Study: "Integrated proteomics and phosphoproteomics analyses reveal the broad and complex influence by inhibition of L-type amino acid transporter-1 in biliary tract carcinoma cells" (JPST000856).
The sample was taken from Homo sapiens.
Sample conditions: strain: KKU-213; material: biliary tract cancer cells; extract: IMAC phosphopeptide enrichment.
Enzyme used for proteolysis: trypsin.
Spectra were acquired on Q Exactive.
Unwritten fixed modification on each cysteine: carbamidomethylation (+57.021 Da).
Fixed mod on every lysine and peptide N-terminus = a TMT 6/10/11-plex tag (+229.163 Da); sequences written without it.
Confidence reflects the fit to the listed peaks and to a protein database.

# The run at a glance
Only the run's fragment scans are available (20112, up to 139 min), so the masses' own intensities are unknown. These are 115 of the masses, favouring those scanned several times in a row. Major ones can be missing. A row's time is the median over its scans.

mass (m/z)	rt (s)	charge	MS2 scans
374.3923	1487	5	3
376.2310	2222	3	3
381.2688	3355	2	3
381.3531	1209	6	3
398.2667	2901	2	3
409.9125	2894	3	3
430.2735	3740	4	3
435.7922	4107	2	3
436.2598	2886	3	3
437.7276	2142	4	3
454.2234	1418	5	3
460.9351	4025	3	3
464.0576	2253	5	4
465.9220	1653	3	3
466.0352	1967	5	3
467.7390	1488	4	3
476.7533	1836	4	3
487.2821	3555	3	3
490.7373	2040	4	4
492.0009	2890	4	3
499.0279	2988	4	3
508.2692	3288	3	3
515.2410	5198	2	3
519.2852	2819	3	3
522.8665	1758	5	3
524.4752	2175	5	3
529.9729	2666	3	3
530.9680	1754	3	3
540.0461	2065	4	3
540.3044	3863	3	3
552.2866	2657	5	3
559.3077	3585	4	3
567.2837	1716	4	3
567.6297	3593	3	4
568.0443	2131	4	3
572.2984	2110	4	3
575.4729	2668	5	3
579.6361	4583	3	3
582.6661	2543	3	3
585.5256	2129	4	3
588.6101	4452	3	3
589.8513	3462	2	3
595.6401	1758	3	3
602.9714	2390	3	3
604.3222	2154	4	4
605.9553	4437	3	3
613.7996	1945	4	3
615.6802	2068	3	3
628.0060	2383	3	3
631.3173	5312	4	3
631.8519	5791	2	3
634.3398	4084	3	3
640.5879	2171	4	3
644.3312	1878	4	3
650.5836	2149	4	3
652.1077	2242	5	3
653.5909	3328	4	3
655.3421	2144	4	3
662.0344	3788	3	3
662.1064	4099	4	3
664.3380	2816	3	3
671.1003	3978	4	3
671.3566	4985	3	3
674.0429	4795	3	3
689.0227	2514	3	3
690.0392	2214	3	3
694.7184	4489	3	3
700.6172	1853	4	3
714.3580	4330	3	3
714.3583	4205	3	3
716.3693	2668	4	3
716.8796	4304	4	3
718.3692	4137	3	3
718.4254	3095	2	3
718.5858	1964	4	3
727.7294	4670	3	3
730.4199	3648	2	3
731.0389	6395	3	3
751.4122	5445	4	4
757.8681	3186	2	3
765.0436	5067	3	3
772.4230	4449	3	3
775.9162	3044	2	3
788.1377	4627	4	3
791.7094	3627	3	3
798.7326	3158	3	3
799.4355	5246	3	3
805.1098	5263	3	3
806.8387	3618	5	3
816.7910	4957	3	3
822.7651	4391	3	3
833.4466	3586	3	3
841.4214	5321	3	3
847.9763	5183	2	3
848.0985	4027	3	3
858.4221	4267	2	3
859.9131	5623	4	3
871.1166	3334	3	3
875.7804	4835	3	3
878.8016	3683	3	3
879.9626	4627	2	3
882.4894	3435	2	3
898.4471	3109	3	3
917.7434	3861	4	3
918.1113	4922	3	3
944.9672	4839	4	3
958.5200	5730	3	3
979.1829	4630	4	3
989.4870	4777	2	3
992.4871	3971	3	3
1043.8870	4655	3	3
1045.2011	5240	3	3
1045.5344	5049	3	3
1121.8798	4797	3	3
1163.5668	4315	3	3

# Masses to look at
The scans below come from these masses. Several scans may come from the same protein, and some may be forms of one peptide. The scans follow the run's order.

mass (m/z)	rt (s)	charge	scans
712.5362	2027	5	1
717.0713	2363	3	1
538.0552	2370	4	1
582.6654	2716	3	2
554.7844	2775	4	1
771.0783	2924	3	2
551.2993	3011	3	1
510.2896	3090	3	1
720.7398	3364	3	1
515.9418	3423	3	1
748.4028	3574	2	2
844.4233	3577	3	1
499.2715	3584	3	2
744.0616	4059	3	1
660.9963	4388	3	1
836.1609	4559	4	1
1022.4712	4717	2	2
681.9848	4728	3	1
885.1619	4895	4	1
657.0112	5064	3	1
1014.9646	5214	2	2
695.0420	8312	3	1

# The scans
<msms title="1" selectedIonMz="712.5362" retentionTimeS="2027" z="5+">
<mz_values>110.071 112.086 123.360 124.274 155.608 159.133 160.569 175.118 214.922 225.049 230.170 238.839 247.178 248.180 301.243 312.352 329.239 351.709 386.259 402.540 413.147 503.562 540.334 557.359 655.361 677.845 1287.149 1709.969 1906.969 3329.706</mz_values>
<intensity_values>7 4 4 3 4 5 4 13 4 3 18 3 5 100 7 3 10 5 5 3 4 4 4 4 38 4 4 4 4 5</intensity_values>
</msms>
Explained peaks: nothing assigned
ID: unidentified

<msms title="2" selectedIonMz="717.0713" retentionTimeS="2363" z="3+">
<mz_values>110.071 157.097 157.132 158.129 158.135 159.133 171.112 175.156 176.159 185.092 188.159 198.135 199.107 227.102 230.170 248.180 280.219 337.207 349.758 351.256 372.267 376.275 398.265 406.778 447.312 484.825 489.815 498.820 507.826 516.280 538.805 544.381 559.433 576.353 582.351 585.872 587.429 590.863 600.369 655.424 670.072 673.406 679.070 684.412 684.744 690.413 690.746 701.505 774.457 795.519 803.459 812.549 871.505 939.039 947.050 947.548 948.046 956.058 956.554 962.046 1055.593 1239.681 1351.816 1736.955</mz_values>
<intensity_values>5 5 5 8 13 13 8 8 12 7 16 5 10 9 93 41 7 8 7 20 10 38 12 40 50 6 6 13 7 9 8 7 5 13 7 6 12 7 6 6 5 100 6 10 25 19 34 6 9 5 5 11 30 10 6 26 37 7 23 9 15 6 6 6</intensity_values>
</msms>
Explained peaks: y1 +K = 376.275; y2 +A = 447.312; y3 +E = 576.353; y4 +P = 673.406; y4++ = 337.207; y5 +T = 774.457; y6 +P = 871.505; y8 +PS = 1055.593; y10 +PS = 1239.681; b1 +K = 587.429; b2++ +R = 372.267; b3-H3PO4 = 812.549; b3-H3PO4++ = 406.778; b5-H3PO4++ = 498.820; b5-H2O++ = 538.805; b7-H3PO4++ = 590.863; a1 = 559.433; precursor-H3PO4+++ = 684.412; cleaved tag = 230.170
ID: KRS(ph)PSPSPTPEAK
Confidence: near certain, 98%
From: SWI/SNF complex subunit SMARCC2 (SMARCC2, Q8TAQ2)

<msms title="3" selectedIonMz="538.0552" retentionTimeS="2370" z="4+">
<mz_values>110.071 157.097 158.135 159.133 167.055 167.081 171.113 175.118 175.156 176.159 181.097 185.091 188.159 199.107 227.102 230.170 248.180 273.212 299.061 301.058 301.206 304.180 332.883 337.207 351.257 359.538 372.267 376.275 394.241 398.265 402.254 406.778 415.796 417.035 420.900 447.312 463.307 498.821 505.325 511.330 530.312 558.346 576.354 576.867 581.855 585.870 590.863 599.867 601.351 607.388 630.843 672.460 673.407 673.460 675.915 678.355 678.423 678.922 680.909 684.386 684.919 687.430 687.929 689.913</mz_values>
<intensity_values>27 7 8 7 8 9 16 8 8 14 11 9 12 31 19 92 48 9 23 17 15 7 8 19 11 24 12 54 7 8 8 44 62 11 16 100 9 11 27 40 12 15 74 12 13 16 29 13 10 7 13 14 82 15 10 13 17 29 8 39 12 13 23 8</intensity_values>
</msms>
Same neutral mass as scan 2, at another charge and at about the same time. The peaks in common include that scan's b2++, y1, y2, y3, y4 and y4++.
Explained peaks: y1 +K = 376.275; y2 +A = 447.312; y3 +E = 576.354; y4 +P = 673.407; y4++ = 337.207; b2++ +KR = 372.267; b3+++ +S(ph) = 304.180; y3-H2O = 558.346; b3-H3PO4++ = 406.778; b5-H3PO4++ = 498.821; b7-H3PO4++ = 590.863; b7-H2O++ = 630.843; b9-H3PO4++ = 689.913; cleaved tag = 230.170
ID: KRS(ph)PSPSPTPEAK
Confidence: very likely, 90%
Competing matches: KRSPS(ph)PSPTPEAK (long shot, 5%)
From: SWI/SNF complex subunit SMARCC2 (SMARCC2, Q8TAQ2)

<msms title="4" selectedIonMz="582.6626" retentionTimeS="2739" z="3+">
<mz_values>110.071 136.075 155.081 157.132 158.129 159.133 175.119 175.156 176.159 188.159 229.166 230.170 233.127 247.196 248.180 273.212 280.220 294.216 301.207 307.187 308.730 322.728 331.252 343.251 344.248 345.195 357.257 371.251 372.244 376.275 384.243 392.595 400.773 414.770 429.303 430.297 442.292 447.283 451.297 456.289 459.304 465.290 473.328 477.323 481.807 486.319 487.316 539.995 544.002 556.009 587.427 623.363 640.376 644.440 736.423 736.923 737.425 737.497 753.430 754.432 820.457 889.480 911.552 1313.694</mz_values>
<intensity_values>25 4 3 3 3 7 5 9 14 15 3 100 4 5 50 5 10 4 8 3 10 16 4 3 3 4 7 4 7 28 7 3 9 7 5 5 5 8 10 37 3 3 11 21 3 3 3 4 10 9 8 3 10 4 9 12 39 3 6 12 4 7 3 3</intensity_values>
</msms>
Explained peaks: y1 +K = 376.275; y2 +T = 477.323; y3 +Y = 640.376; y4 +P = 737.425; b1 +K = 587.427; b1++ = 294.216; b2 +G = 644.440; b2++ = 322.728; b3++ +P = 371.251; b4++ +S = 414.770; y3-NH3 = 623.363; b5-H3PO4++ = 456.289; Imm-Y = 136.075; cleaved tag = 230.170
ID: KGPST(ph)PYTK
Confidence: very likely, 95%
From: SWI/SNF complex subunit SMARCC2 (SMARCC2, Q8TAQ2)

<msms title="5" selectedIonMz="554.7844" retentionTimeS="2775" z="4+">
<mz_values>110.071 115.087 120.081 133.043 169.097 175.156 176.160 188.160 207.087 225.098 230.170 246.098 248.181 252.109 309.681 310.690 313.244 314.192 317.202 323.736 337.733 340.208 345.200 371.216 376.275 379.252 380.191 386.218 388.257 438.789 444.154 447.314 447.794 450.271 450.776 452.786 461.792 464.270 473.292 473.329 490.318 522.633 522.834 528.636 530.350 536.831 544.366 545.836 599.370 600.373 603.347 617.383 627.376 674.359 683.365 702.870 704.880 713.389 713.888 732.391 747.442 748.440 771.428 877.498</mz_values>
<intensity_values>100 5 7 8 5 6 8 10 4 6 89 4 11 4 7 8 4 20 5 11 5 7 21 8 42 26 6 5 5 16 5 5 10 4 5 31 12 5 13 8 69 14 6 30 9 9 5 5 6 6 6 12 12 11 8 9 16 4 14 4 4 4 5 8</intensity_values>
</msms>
Explained peaks: y1 +K = 376.275; y2 +N = 490.318; y3 +H = 627.376; y3++ = 314.192; y5 +GS = 771.428; y5++ = 386.218; b1 +S = 317.202; b2++ +K = 337.733; y2-NH3 = 473.292; b3-H3PO4++ = 379.252; b4-H3PO4++ = 452.786; b6-H3PO4++ = 536.831; b8-H3PO4++ = 674.359; b9-H3PO4++ = 702.870; internal-PA = 169.097; internal-SH-H2O = 207.087; internal-SH = 225.098; internal-HN = 252.109; internal-PACD = 444.154; Imm-H = 110.071; Imm-F = 120.081; Imm-C(cam) = 133.043; cleaved tag = 230.170
ID: SKT(ph)FPACDGSHNK
Confidence: very likely, 95%
From: CDGSH iron-sulfur domain-containing protein 2 (CISD2, Q8N5K1)

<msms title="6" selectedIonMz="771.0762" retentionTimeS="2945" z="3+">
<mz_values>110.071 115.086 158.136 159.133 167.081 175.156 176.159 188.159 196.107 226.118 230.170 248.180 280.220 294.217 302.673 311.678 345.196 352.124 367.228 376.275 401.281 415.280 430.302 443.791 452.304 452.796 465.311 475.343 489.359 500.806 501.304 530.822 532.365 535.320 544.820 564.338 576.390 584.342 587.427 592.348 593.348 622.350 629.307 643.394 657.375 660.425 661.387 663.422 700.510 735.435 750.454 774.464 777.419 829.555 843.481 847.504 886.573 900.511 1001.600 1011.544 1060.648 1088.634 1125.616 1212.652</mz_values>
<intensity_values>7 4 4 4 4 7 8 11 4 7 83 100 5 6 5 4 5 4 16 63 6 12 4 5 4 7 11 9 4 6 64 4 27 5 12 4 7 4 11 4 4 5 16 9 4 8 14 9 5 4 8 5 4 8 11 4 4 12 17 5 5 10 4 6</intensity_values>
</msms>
Explained peaks: nothing assigned
ID: no reliable match

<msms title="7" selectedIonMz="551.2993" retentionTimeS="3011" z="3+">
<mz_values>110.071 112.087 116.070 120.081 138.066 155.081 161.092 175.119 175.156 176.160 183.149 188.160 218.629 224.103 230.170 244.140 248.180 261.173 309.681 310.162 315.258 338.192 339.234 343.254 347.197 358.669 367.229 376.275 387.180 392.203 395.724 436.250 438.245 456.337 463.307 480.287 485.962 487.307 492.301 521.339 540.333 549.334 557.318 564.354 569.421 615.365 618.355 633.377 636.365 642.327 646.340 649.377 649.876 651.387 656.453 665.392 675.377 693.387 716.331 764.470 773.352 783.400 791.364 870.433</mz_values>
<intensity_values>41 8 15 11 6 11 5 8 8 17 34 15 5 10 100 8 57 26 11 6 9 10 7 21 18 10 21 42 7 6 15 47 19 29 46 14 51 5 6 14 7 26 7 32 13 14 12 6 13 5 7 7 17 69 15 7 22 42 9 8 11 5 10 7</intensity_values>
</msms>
Explained peaks: y1 +K = 376.275; y2 +S = 463.307; y3 +T = 564.354; y4 +S = 651.387; y5 +I = 764.470; b1 +H = 367.229; b5 = 791.364; y4-H2O = 633.377; b2-H3PO4 = 436.250; b2-H3PO4++ = 218.629; b3-H3PO4 = 549.334; b4-H3PO4 = 636.365; b4-H2O = 716.331; b4-H2O++ = 358.669; b5-H3PO4 = 693.387; b5-H2O = 773.352; b5-H3PO4++ = 347.197; b5-H2O++ = 387.180; b6-H3PO4++ = 395.724; a1 = 339.234; internal-GP = 155.081; Imm-H = 110.071; cleaved tag = 230.170
ID: HS(ph)ISGPISTSK
Confidence: near certain, 98%
From: Cytospin-A (SPECC1L, Q69YQ0)

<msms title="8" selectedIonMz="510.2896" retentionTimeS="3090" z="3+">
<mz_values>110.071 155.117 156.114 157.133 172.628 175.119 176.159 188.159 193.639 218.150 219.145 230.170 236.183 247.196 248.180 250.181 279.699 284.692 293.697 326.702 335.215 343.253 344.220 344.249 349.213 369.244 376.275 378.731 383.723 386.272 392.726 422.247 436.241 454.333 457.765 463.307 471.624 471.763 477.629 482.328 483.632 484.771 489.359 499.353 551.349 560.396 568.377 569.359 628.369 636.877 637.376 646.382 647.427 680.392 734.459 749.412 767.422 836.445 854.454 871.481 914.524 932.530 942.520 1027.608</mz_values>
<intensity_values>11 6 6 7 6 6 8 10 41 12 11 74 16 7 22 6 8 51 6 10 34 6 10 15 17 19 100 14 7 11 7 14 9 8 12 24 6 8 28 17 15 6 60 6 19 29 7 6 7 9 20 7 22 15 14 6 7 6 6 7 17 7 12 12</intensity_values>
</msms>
Explained peaks: y1 +K = 376.275; y2 +L = 489.359; y3 +A = 560.396; y4 +S = 647.427; y5 +S = 734.459; b1 +R = 386.272; b1++ = 193.639; b2 +L = 499.353; b2++ = 250.181; y7-H3PO4 = 932.530; b2-NH3 = 482.328; b3-H3PO4 = 568.377; b3-H3PO4++ = 284.692; b4-H3PO4++ = 349.213; b5-H3PO4++ = 392.726; b6-H3PO4 = 871.481; b6-H3PO4++ = 436.241; b7-H3PO4 = 942.520; b7-H3PO4++ = 471.763; precursor-H3PO4+++ = 477.629; cleaved tag = 230.170
ID: RLS(ph)ESSALK
Confidence: near certain, 99%
From: ATPase WRNIP1 (WRNIP1, Q96S55)

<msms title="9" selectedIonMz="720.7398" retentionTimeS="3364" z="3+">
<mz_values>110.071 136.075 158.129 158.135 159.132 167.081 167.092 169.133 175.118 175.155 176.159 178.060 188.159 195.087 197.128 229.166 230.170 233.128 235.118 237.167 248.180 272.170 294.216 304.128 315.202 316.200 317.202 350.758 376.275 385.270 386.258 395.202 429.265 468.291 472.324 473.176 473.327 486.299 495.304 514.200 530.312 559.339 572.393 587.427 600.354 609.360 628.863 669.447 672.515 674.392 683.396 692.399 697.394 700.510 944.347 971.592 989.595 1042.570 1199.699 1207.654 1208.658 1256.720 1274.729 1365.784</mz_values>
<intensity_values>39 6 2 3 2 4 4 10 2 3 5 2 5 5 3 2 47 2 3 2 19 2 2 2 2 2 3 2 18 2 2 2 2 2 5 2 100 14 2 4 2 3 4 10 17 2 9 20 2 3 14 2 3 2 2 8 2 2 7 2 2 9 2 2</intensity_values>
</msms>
Explained peaks: y1 +K = 376.275; y2 +P = 473.327; y2++ = 237.167; y3 +V = 572.393; y4 +P = 669.447; b1 +K = 587.427; b1++ = 294.216; b2 +I = 700.510; b2++ = 350.758; b3-H3PO4++ = 385.270; b5-H3PO4 = 971.592; b5-H3PO4++ = 486.299; b7-H3PO4 = 1199.699; b7-H3PO4++ = 600.354; b8-H3PO4 = 1256.720; b8-H3PO4++ = 628.863; b9-H3PO4++ = 697.394; a2 = 672.515; internal-GH-CO = 167.092; internal-PV-CO = 169.133; internal-GH = 195.087; internal-PV = 197.128; internal-HP = 235.118; Imm-H = 110.071; cleaved tag = 230.170
ID: KIS(ph)SDLDGHPVPK
Confidence: very likely, 85%
Competing matches: KISS(ph)DLDGHPVPK (long shot, 10%)
From: Transketolase (TKT, P29401)

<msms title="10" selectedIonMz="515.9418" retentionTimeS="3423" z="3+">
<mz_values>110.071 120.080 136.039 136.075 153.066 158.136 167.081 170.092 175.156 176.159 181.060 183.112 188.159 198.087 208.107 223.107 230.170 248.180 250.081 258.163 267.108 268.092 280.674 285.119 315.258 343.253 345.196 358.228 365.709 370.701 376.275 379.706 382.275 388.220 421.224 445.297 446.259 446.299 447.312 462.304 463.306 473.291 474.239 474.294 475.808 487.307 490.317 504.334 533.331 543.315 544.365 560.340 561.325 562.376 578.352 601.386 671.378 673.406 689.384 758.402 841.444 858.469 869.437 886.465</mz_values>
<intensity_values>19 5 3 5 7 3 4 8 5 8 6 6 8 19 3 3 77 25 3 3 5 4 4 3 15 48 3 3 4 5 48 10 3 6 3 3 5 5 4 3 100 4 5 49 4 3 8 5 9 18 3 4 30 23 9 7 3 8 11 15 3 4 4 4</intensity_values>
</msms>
Explained peaks: y1 +K = 376.275; y2 +S = 463.306; y3 +V = 562.376; b1 +I = 343.253; b2 +M = 474.294; b3 +S = 561.325; b4 +Q = 689.384; y2-H2O = 445.297; y3-H2O = 544.365; y4-NH3 = 673.406; b3-H2O = 543.315; b4-H2O = 671.378; b5-H3PO4 = 758.402; b6-H3PO4 = 886.465; a1 = 315.258; a2 = 446.299; a3 = 533.331; cleaved tag = 230.170
ID: IMSQS(ph)QVSK
Confidence: near certain, 99%
From: Double-strand break repair protein MRE11 (MRE11, P49959)

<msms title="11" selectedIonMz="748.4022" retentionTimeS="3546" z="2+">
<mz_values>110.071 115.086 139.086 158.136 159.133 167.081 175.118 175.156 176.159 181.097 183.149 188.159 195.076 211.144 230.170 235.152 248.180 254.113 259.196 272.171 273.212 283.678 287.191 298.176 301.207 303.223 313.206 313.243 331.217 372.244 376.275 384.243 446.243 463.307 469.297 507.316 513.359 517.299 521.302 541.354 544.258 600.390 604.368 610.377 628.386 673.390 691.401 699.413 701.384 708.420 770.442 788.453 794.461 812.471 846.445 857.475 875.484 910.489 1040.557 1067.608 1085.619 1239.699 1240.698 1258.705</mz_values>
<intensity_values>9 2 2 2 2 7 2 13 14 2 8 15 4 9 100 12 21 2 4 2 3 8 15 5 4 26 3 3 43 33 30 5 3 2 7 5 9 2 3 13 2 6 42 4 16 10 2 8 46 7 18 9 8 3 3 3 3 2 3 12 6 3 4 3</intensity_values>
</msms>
Explained peaks: y1 +K = 376.275; y2 +M = 507.316; y3 +P = 604.368; b1 +T = 331.217; b3 +PL = 541.354; b4 +S = 628.386; y4-H3PO4 = 673.390; y5-H3PO4 = 770.442; y6-H3PO4 = 857.475; y8-H3PO4 = 1067.608; b4-H2O = 610.377; b6-H3PO4 = 794.461; a1 = 303.223; a3 = 513.359; a4 = 600.390; precursor-H3PO4++ = 699.413; internal-PLS = 298.176; cleaved tag = 230.170
ID: TPLSPS(ph)PMK
Confidence: likely, 80%
Competing matches: TPLS(ph)PSPMK (long shot, 15%)
From: Cytospin-A (SPECC1L, Q69YQ0)

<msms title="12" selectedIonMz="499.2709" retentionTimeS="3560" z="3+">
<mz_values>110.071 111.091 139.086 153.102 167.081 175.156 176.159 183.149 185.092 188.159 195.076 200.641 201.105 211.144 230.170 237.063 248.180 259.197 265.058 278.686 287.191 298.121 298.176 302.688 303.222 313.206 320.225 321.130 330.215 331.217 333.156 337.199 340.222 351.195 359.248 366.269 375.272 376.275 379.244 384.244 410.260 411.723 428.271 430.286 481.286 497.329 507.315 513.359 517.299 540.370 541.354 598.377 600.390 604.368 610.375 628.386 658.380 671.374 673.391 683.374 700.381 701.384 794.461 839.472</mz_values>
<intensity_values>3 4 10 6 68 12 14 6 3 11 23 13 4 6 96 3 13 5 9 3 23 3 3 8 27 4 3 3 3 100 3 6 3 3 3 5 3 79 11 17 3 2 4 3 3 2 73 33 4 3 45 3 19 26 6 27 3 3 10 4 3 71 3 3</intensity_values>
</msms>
Explained peaks: y1 +K = 376.275; y2 +M = 507.315; y3 +P = 604.368; y3++ = 302.688; b1 +T = 331.217; b2 +P = 428.271; b3 +L = 541.354; b4 +S = 628.386; y1-NH3 = 359.248; y4-H3PO4 = 673.391; y4-H3PO4++ = 337.199; b2-H2O = 410.260; b4-H2O = 610.375; b6-H3PO4 = 794.461; a1 = 303.222; a3 = 513.359; a4 = 600.390; internal-SP-H2O = 167.081; internal-PL-CO = 183.149; internal-SP = 185.092; internal-PL = 211.144; internal-PS(ph)-CO = 237.063; internal-PS(ph) = 265.058; internal-PLS = 298.176; cleaved tag = 230.170
ID: TPLSPS(ph)PMK
Confidence: near certain, 99%
From: Cytospin-A (SPECC1L, Q69YQ0)

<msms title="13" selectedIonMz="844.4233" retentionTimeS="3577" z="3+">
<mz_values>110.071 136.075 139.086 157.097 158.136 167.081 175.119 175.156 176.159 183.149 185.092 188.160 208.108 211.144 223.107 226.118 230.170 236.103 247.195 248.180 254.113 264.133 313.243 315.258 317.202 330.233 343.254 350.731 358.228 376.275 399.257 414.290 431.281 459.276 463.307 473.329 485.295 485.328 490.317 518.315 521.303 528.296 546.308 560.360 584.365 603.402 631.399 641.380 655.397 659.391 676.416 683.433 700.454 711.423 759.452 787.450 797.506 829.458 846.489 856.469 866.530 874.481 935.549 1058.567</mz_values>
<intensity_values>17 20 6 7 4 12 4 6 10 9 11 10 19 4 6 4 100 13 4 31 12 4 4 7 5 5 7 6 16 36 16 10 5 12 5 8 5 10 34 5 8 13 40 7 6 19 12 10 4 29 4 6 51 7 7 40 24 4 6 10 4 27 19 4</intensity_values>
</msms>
Explained peaks: y1 +K = 376.275; y2 +N = 490.317; y3 +L = 603.402; y4 +P = 700.454; y4++ = 350.731; y5 +P = 797.506; y5++ = 399.257; b1 +Q = 358.228; b2 +T = 459.276; b3 +S = 546.308; b4 +I = 659.391; b5 +Q = 787.450; b6 +S = 874.481; b8 +PS = 1058.567; y4-NH3 = 683.433; y6-H3PO4 = 866.530; b3-H2O = 528.296; b4-H2O = 641.380; b6-H2O = 856.469; a1 = 330.233; a2 = 431.281; a3 = 518.315; a4 = 631.399; a5 = 759.452; a6 = 846.489; internal-SP-CO = 157.097; internal-SP-H2O = 167.081; internal-PL-CO = 183.149; internal-SP = 185.092; internal-PL = 211.144; Imm-Y = 136.075; cleaved tag = 230.170
ID: QTSIQSPSSYGNSS(ph)PPLNK at M+1
Confidence: likely, 80%
Competing matches: QTSIQSPSSY(ph)GNSSPPLNK at M+1 (long shot, 5%); QTSIQSPSS(ph)YGNSSPPLNK at M+1 (long shot, 5%); QTSIQSPSSYGNS(ph)SPPLNK at M+1 (long shot, 5%)
From: Tumor protein 63 (TP63, Q9H3D4)

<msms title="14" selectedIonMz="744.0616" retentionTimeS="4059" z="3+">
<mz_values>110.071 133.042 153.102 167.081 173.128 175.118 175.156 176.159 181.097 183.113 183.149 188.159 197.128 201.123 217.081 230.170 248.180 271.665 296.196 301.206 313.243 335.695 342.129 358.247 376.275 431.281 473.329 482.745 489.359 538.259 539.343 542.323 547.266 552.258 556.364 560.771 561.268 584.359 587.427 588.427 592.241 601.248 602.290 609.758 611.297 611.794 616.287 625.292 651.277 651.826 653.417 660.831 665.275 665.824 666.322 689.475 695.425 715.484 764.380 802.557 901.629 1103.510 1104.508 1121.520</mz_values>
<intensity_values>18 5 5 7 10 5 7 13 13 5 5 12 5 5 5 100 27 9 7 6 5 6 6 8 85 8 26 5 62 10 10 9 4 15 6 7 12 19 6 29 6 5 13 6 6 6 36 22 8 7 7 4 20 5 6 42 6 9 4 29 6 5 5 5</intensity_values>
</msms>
Explained peaks: y1 +K = 376.275; y2 +L = 489.359; y3 +V = 588.427; y4 +T = 689.475; y5 +L = 802.557; y6 +V = 901.629; b8++ = 601.248; b9++ +Q = 665.275; b3-H3PO4 = 542.323; b3-H3PO4++ = 271.665; b4-H3PO4++ = 335.695; b8-H3PO4 = 1103.510; b8-H3PO4++ = 552.258; b8-H2O++ = 592.241; b9-H3PO4++ = 616.287; b10-H3PO4++ = 665.824; internal-TV-CO = 173.128; internal-TV-H2O = 183.113; internal-TV = 201.123; internal-SE = 217.081; Imm-C(cam) = 133.042; cleaved tag = 230.170; b10-H3PO4++ iso1 = 666.322; b8-H3PO4 iso1 = 1104.508
ID: SRS(ph)QGCSEQVLTVLK
Confidence: toss-up, 55%
Competing matches: S(ph)RSQGCSEQVLTVLK (toss-up, 45%)
From: DNA-dependent protein kinase catalytic subunit (PRKDC, P78527)

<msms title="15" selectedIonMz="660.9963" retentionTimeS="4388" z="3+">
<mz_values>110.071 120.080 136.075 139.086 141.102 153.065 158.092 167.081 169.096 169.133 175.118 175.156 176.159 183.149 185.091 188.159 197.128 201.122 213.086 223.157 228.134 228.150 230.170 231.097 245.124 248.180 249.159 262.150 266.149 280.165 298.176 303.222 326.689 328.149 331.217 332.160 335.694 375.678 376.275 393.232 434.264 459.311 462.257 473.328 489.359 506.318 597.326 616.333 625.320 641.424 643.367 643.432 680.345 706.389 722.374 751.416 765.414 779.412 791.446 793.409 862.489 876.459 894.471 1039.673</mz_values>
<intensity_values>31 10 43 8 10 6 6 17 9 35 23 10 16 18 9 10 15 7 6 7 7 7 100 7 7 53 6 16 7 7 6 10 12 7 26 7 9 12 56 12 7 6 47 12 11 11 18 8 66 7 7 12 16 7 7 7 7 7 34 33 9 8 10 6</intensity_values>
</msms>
Explained peaks: y1 +R = 175.118; y2 +S = 262.150; b1 +T = 331.217; b2 +M = 462.257; b3 +Y = 625.320; b4 +P = 722.374; b5 +A = 793.409; y1-NH3 = 158.092; y2-NH3 = 245.124; y6-H3PO4 = 706.389; y8-H3PO4 = 894.471; a1 = 303.222; a2 = 434.264; a3 = 597.326; a5 = 765.414; internal-PAP = 266.149; internal-PVT-H2O = 280.165; internal-PVT = 298.176; internal-YPA = 332.160; Imm-Y = 136.075; cleaved tag = 230.170
ID: TMYPAPVTSS(ph)VYLSR
Confidence: likely, 70%
Competing matches: TMYPAPVTS(ph)SVYLSR (long shot, 15%); TMYPAPVT(ph)SSVYLSR (long shot, 10%)
From: Elongator complex protein 1 (ELP1, O95163)

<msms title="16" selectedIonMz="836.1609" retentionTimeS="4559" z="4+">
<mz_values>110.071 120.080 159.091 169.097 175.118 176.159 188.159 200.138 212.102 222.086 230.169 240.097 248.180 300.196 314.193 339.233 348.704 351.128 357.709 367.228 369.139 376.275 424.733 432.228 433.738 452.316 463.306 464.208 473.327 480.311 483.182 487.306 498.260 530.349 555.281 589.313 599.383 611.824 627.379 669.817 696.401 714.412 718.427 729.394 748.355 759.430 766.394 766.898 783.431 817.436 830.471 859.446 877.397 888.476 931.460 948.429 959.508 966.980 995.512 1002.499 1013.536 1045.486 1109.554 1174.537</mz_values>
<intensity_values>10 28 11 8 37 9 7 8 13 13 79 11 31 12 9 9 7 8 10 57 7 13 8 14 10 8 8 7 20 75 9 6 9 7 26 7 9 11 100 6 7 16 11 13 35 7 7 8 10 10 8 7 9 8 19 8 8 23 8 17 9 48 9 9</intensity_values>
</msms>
Explained peaks: y1 +R = 175.118; y4 +SSD = 464.208; y8 = 748.355; y9 +E = 877.397; y10 +A = 948.429; y11 +P = 1045.486; y12 +E = 1174.537; y13++ +K = 766.394; y16++ +GSW = 931.460; y17++ +A = 966.980; y18++ +A = 1002.499; b1 +H = 367.228; b2 +L = 480.311; b3 +F = 627.379; b3++ = 314.193; b4 +S = 714.412; b4++ = 357.709; b9++ = 669.817; b4-H2O = 696.401; b4-H2O++ = 348.704; b5-H3PO4 = 783.431; a1 = 339.233; a2 = 452.316; a3 = 599.383; internal-PA = 169.097; internal-KE = 487.306; Imm-H = 110.071; Imm-F = 120.080; Imm-W = 159.091; cleaved tag = 230.169; y13++ iso1 = 766.898
ID: HLFSS(ph)TENLAAGSWKEPAEGGGLSSDR
Confidence: likely, 65%
Competing matches: HLFSST(ph)ENLAAGSWKEPAEGGGLSSDR (long shot, 35%)
From: Rab11 family-interacting protein 1 (RAB11FIP1, Q6WKZ4)

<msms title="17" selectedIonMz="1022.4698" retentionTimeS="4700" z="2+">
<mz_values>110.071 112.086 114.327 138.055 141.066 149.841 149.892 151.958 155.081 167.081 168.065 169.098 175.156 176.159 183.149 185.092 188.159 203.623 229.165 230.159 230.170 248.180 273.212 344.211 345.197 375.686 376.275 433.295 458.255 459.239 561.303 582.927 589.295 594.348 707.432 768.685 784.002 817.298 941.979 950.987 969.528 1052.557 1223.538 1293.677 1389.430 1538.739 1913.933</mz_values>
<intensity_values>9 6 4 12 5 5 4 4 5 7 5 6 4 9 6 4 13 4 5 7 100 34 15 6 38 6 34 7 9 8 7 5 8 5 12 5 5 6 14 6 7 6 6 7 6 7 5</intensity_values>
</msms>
Explained peaks: y1 +K = 376.275; y3 +SM = 594.348; y4 +L = 707.432; y6 +FD = 969.528; b1 +N = 344.211; b2 +N = 458.255; b3 +M = 589.295; y7-CH4SO = 1052.557; a3 = 561.303; cleaved tag = 230.170
ID: NNMT(ph)ASM(ox)FDLSMK
Confidence: likely, 65%
Competing matches: NNMTAS(ph)M(ox)FDLSMK (long shot, 25%)
From: Rab11 family-interacting protein 1 (RAB11FIP1, Q6WKZ4) (or a close relative)

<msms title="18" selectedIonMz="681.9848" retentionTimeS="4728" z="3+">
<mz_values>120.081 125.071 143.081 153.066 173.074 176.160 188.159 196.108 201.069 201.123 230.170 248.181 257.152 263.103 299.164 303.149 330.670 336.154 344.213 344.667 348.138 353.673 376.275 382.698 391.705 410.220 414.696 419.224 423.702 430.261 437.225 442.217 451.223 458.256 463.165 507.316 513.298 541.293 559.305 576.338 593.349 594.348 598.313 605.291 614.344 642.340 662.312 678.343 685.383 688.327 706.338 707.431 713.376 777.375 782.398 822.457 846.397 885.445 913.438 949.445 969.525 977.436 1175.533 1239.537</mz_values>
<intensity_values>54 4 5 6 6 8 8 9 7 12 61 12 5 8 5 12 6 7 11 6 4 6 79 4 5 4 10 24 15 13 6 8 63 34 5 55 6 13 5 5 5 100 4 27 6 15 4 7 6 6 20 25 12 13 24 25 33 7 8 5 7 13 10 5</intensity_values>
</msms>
Explained peaks: y1 +K = 376.275; y2 +M = 507.316; y3 +S = 594.348; y4 +L = 707.431; y5 +D = 822.457; y6 +F = 969.525; b1 +N = 344.213; b2 +N = 458.256; b3 +M(ox) = 605.291; b4 +T = 706.338; b5 +A = 777.375; y3-H2O = 576.338; b3-CH4SO = 541.293; b4-CH4SO = 642.340; b4-H2O = 688.327; b5-CH4SO = 713.376; b6-H3PO4 = 846.397; b7-H3PO4 = 977.436; b9-H3PO4 = 1239.537; a2 = 430.261; a4 = 678.343; internal-LS = 201.123; internal-FD = 263.103; Imm-F = 120.081; cleaved tag = 230.170
ID: NNM(ox)TAS(ph)MFDLSMK
Confidence: near certain, 99%
From: Rab11 family-interacting protein 1 (RAB11FIP1, Q6WKZ4) (or a close relative)

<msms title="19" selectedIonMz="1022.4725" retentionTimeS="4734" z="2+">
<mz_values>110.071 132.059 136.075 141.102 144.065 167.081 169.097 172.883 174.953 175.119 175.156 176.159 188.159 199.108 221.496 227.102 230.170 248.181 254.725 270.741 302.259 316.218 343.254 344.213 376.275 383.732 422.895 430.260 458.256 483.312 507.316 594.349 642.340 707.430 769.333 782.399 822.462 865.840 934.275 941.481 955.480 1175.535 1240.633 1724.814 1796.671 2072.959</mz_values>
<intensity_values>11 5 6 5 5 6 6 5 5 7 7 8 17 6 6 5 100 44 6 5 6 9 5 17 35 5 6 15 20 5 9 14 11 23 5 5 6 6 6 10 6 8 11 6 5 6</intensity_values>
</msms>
The same neutral mass as scan 18, in a different charge state and at about the same time. Shared peaks include that scan's b1, b2, y1, y2, y3, y4 and y5.
Explained peaks: y1 +K = 376.275; y2 +M = 507.316; y3 +S = 594.349; y4 +L = 707.430; y5 +D = 822.462; b1 +N = 344.213; b2 +N = 458.256; y9-H3PO4 = 1240.633; b4-CH4SO = 642.340; a1 = 316.218; a2 = 430.260; cleaved tag = 230.170
ID: NNM(ox)TAS(ph)MFDLSMK
Confidence: toss-up, 50%
Competing matches: NNM(ox)T(ph)ASMFDLSMK (long shot, 30%); NNMT(ph)ASM(ox)FDLSMK (long shot, 15%)
From: Rab11 family-interacting protein 1 (RAB11FIP1, Q6WKZ4) (or a close relative)

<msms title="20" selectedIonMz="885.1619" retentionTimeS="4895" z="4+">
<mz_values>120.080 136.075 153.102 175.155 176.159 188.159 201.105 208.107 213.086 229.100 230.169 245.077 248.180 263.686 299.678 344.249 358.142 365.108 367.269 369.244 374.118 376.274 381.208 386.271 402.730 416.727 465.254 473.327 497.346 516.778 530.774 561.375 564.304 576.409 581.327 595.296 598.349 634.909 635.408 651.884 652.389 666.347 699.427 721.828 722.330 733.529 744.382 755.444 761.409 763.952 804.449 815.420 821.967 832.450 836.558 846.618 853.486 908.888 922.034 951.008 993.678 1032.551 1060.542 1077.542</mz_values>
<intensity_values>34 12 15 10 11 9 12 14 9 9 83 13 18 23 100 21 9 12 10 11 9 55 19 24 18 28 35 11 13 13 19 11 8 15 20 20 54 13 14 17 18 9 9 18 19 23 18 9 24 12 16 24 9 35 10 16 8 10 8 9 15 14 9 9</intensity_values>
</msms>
Explained peaks: y1 +K = 376.274; y2 +K = 733.529; y2++ = 367.269; y3 +I = 846.618; y4 +F = 993.678; y4++ = 497.346; y5++ +Q = 561.375; y6++ +F = 634.909; y7++ +E = 699.427; y8++ +E = 763.952; b1 +R = 386.271; b3 +PD = 598.349; b3++ = 299.678; b4 +Y = 761.409; b4++ = 381.208; b5 +A = 832.450; b5++ = 416.727; b6++ +P = 465.254; b7 +M = 1060.542; b7++ = 530.774; b8++ +E = 595.296; y8-NH3++ = 755.444; b3-NH3 = 581.327; b4-NH3 = 744.382; b5-NH3 = 815.420; a5 = 804.449; a7 = 1032.551; internal-PM-CO = 201.105; internal-PD = 213.086; internal-PM = 229.100; internal-DE = 245.077; internal-PME = 358.142; internal-DEE = 374.118; Imm-F = 120.080; Imm-Y = 136.075; cleaved tag = 230.169; y6++ iso1 = 635.408
ID: RPDYAPMES(ph)S(ph)DEEDEEFQFIKK
Confidence: near certain, 99%
From: Microfibrillar-associated protein 1 (MFAP1, P55081)

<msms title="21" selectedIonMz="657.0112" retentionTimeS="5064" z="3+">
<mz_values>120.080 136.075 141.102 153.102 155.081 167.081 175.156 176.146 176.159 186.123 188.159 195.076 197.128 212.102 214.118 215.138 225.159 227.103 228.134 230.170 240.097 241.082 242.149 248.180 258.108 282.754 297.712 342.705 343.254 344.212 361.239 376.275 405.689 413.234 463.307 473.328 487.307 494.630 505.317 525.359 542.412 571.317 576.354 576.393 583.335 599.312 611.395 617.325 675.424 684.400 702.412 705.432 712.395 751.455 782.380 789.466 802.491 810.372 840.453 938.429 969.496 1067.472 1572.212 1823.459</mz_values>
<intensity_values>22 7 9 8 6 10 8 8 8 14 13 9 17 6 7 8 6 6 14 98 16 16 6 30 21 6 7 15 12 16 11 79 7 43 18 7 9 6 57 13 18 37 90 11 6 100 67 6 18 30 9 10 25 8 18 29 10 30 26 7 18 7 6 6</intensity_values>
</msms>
Explained peaks: y1 +K = 376.275; y2 +E = 505.317; y3 +A = 576.354; y4 +V = 675.424; y5 +N = 789.466; b2 +GG = 344.212; b5 +S(ph)WI = 810.372; b6 +Q = 938.429; b7 +E = 1067.472; y2-H2O = 487.307; y8-H2O++ = 571.317; b3-H3PO4 = 413.234; b4-H3PO4 = 599.312; b5-H3PO4 = 712.395; b6-H3PO4 = 840.453; b7-H3PO4 = 969.496; a5 = 782.380; internal-NV-CO = 186.123; internal-NV = 214.118; internal-IN = 228.134; internal-QE-H2O = 240.097; internal-IQ = 242.149; internal-QE = 258.108; cleaved tag = 230.170
ID: GGS(ph)WIQEINVAEK
Confidence: near certain, 99%
From: DNA-dependent protein kinase catalytic subunit (PRKDC, P78527)

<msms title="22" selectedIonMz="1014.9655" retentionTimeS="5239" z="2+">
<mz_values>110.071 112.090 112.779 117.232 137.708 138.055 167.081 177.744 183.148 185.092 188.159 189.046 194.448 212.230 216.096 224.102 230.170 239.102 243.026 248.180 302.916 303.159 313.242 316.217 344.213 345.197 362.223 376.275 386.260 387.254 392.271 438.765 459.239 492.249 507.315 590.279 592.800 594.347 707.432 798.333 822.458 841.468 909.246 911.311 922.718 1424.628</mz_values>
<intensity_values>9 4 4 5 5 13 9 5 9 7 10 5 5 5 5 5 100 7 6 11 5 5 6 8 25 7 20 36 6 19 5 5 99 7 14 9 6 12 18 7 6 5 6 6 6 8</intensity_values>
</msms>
Compared with scan 18, this peptide measures about 15.02 Da lighter. Recurring here: that scan's b1, y1, y2, y3, y4 and y5. Moved by the same mass: scan 18's b3 to 590.279.
Explained peaks: y1 +K = 376.275; y2 +M = 507.315; y3 +S = 594.347; y4 +L = 707.432; y5 +D = 822.458; b1 +N = 344.213; b2 +N(deam) = 459.239; b3 +M = 590.279; b11-H3PO4 = 1424.628; a1 = 316.217; cleaved tag = 230.170
ID: NN(deam)MT(ph)ASMFDLSMK
Confidence: likely, 75%
Competing matches: N(deam)NMT(ph)ASMFDLSMK (long shot, 15%)
From: Rab11 family-interacting protein 1 (RAB11FIP1, Q6WKZ4) (or a close relative)

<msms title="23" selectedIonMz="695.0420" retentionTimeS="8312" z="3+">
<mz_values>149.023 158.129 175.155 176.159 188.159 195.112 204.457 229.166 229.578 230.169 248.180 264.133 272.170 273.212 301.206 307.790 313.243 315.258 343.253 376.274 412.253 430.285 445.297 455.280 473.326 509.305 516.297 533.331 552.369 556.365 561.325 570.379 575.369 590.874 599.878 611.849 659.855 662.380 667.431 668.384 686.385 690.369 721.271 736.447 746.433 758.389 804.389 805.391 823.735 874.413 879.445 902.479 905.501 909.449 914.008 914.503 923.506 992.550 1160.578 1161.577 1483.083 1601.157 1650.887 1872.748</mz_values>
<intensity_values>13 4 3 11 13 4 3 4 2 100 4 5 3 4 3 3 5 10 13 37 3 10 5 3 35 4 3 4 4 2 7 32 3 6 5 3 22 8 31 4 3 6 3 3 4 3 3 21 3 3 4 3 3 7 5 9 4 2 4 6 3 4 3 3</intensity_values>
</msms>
Explained peaks: y1 +K = 376.274; y2 +P = 473.326; y3 +P = 570.379; y4 +P = 667.431; b1 +L = 343.253; b2 +S = 430.285; b3 +M = 561.325; b4 +E = 690.369; b5 +D = 805.391; y3-H2O = 552.369; y5-H3PO4 = 736.447; y7-H3PO4++ = 590.874; b6-H2O = 874.413; b8-H3PO4++ = 659.855; a1 = 315.258; a3 = 533.331; precursor-H3PO4+++ = 662.380; internal-PP = 195.112; internal-SK = 445.297; cleaved tag = 230.169
ID: LSMEDSKS(ph)PPPK
Confidence: toss-up, 50%
Competing matches: LSMEDS(ph)KSPPPK (toss-up, 50%)
From: Regulation of nuclear pre-mRNA domain-containing protein 1B (RPRD1B, Q9NQG5)

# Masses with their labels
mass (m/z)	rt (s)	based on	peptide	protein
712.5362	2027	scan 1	unlabelled	-
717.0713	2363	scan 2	KRS(ph)PSPSPTPEAK	SMARCC2
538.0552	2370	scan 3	KRS(ph)PSPSPTPEAK (site uncertain)	SMARCC2
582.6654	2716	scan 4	KGPST(ph)PYTK	SMARCC2
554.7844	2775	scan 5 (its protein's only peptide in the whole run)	SKT(ph)FPACDGSHNK	CISD2 (rests on one peptide)
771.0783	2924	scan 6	unlabelled	-
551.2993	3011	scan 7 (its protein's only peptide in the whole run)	HS(ph)ISGPISTSK	SPECC1L (rests on one peptide)
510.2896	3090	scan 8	RLS(ph)ESSALK	WRNIP1
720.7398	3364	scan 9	KIS(ph)SDLDGHPVPK (site uncertain)	TKT
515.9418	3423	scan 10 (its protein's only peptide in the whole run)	IMSQS(ph)QVSK	MRE11 (rests on one peptide)
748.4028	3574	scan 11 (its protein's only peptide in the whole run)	TPLSPS(ph)PMK (site uncertain)	SPECC1L (rests on one peptide)
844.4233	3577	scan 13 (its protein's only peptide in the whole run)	QTSIQSPSSYGNSS(ph)PPLNK at M+1 (site uncertain)	TP63 (rests on one peptide)
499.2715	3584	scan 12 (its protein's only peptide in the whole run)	TPLSPS(ph)PMK	SPECC1L (rests on one peptide)
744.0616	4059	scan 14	SRS(ph)QGCSEQVLTVLK (site uncertain)	PRKDC
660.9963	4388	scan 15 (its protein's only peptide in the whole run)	TMYPAPVTSS(ph)VYLSR (site uncertain)	ELP1 (rests on one peptide)
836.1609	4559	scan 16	HLFSS(ph)TENLAAGSWKEPAEGGGLSSDR (site uncertain)	RAB11FIP1
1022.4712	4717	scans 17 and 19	NNMT(ph)ASM(ox)FDLSMK (site uncertain)	RAB11FIP1 (or a close relative)
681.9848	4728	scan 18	NNM(ox)TAS(ph)MFDLSMK	RAB11FIP1 (or a close relative)
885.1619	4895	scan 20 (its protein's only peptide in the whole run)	RPDYAPMES(ph)S(ph)DEEDEEFQFIKK	MFAP1 (rests on one peptide)
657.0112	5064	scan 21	GGS(ph)WIQEINVAEK	PRKDC
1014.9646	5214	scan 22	NN(deam)MT(ph)ASMFDLSMK (uncertain)	RAB11FIP1 (or a close relative)
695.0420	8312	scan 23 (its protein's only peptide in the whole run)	LSMEDSKS(ph)PPPK (site uncertain)	RPRD1B (rests on one peptide)

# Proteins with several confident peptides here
- Scans 2, 3 and 4: 2 peptides of SWI/SNF complex subunit SMARCC2 (SMARCC2, Q8TAQ2). These scans cover residues 300-312 and 318-326 of its 1214 residues.
- Scans 7, 11 and 12: 2 peptides of Cytospin-A (SPECC1L, Q69YQ0). These scans cover residues 865-873 and 886-896 of its 1117 residues.
- Scans 14 and 21: 2 peptides of DNA-dependent protein kinase catalytic subunit (PRKDC, P78527). These scans cover residues 3288-3302 and 4024-4036 of its 4128 residues.
- Scans 16, 17, 18, 19 and 22: 2 peptides of Rab11 family-interacting protein 1 (RAB11FIP1, Q6WKZ4). These scans cover residues 151-163 and 353-379 of its 1283 residues. 1 of the peptides could also come from a close relative.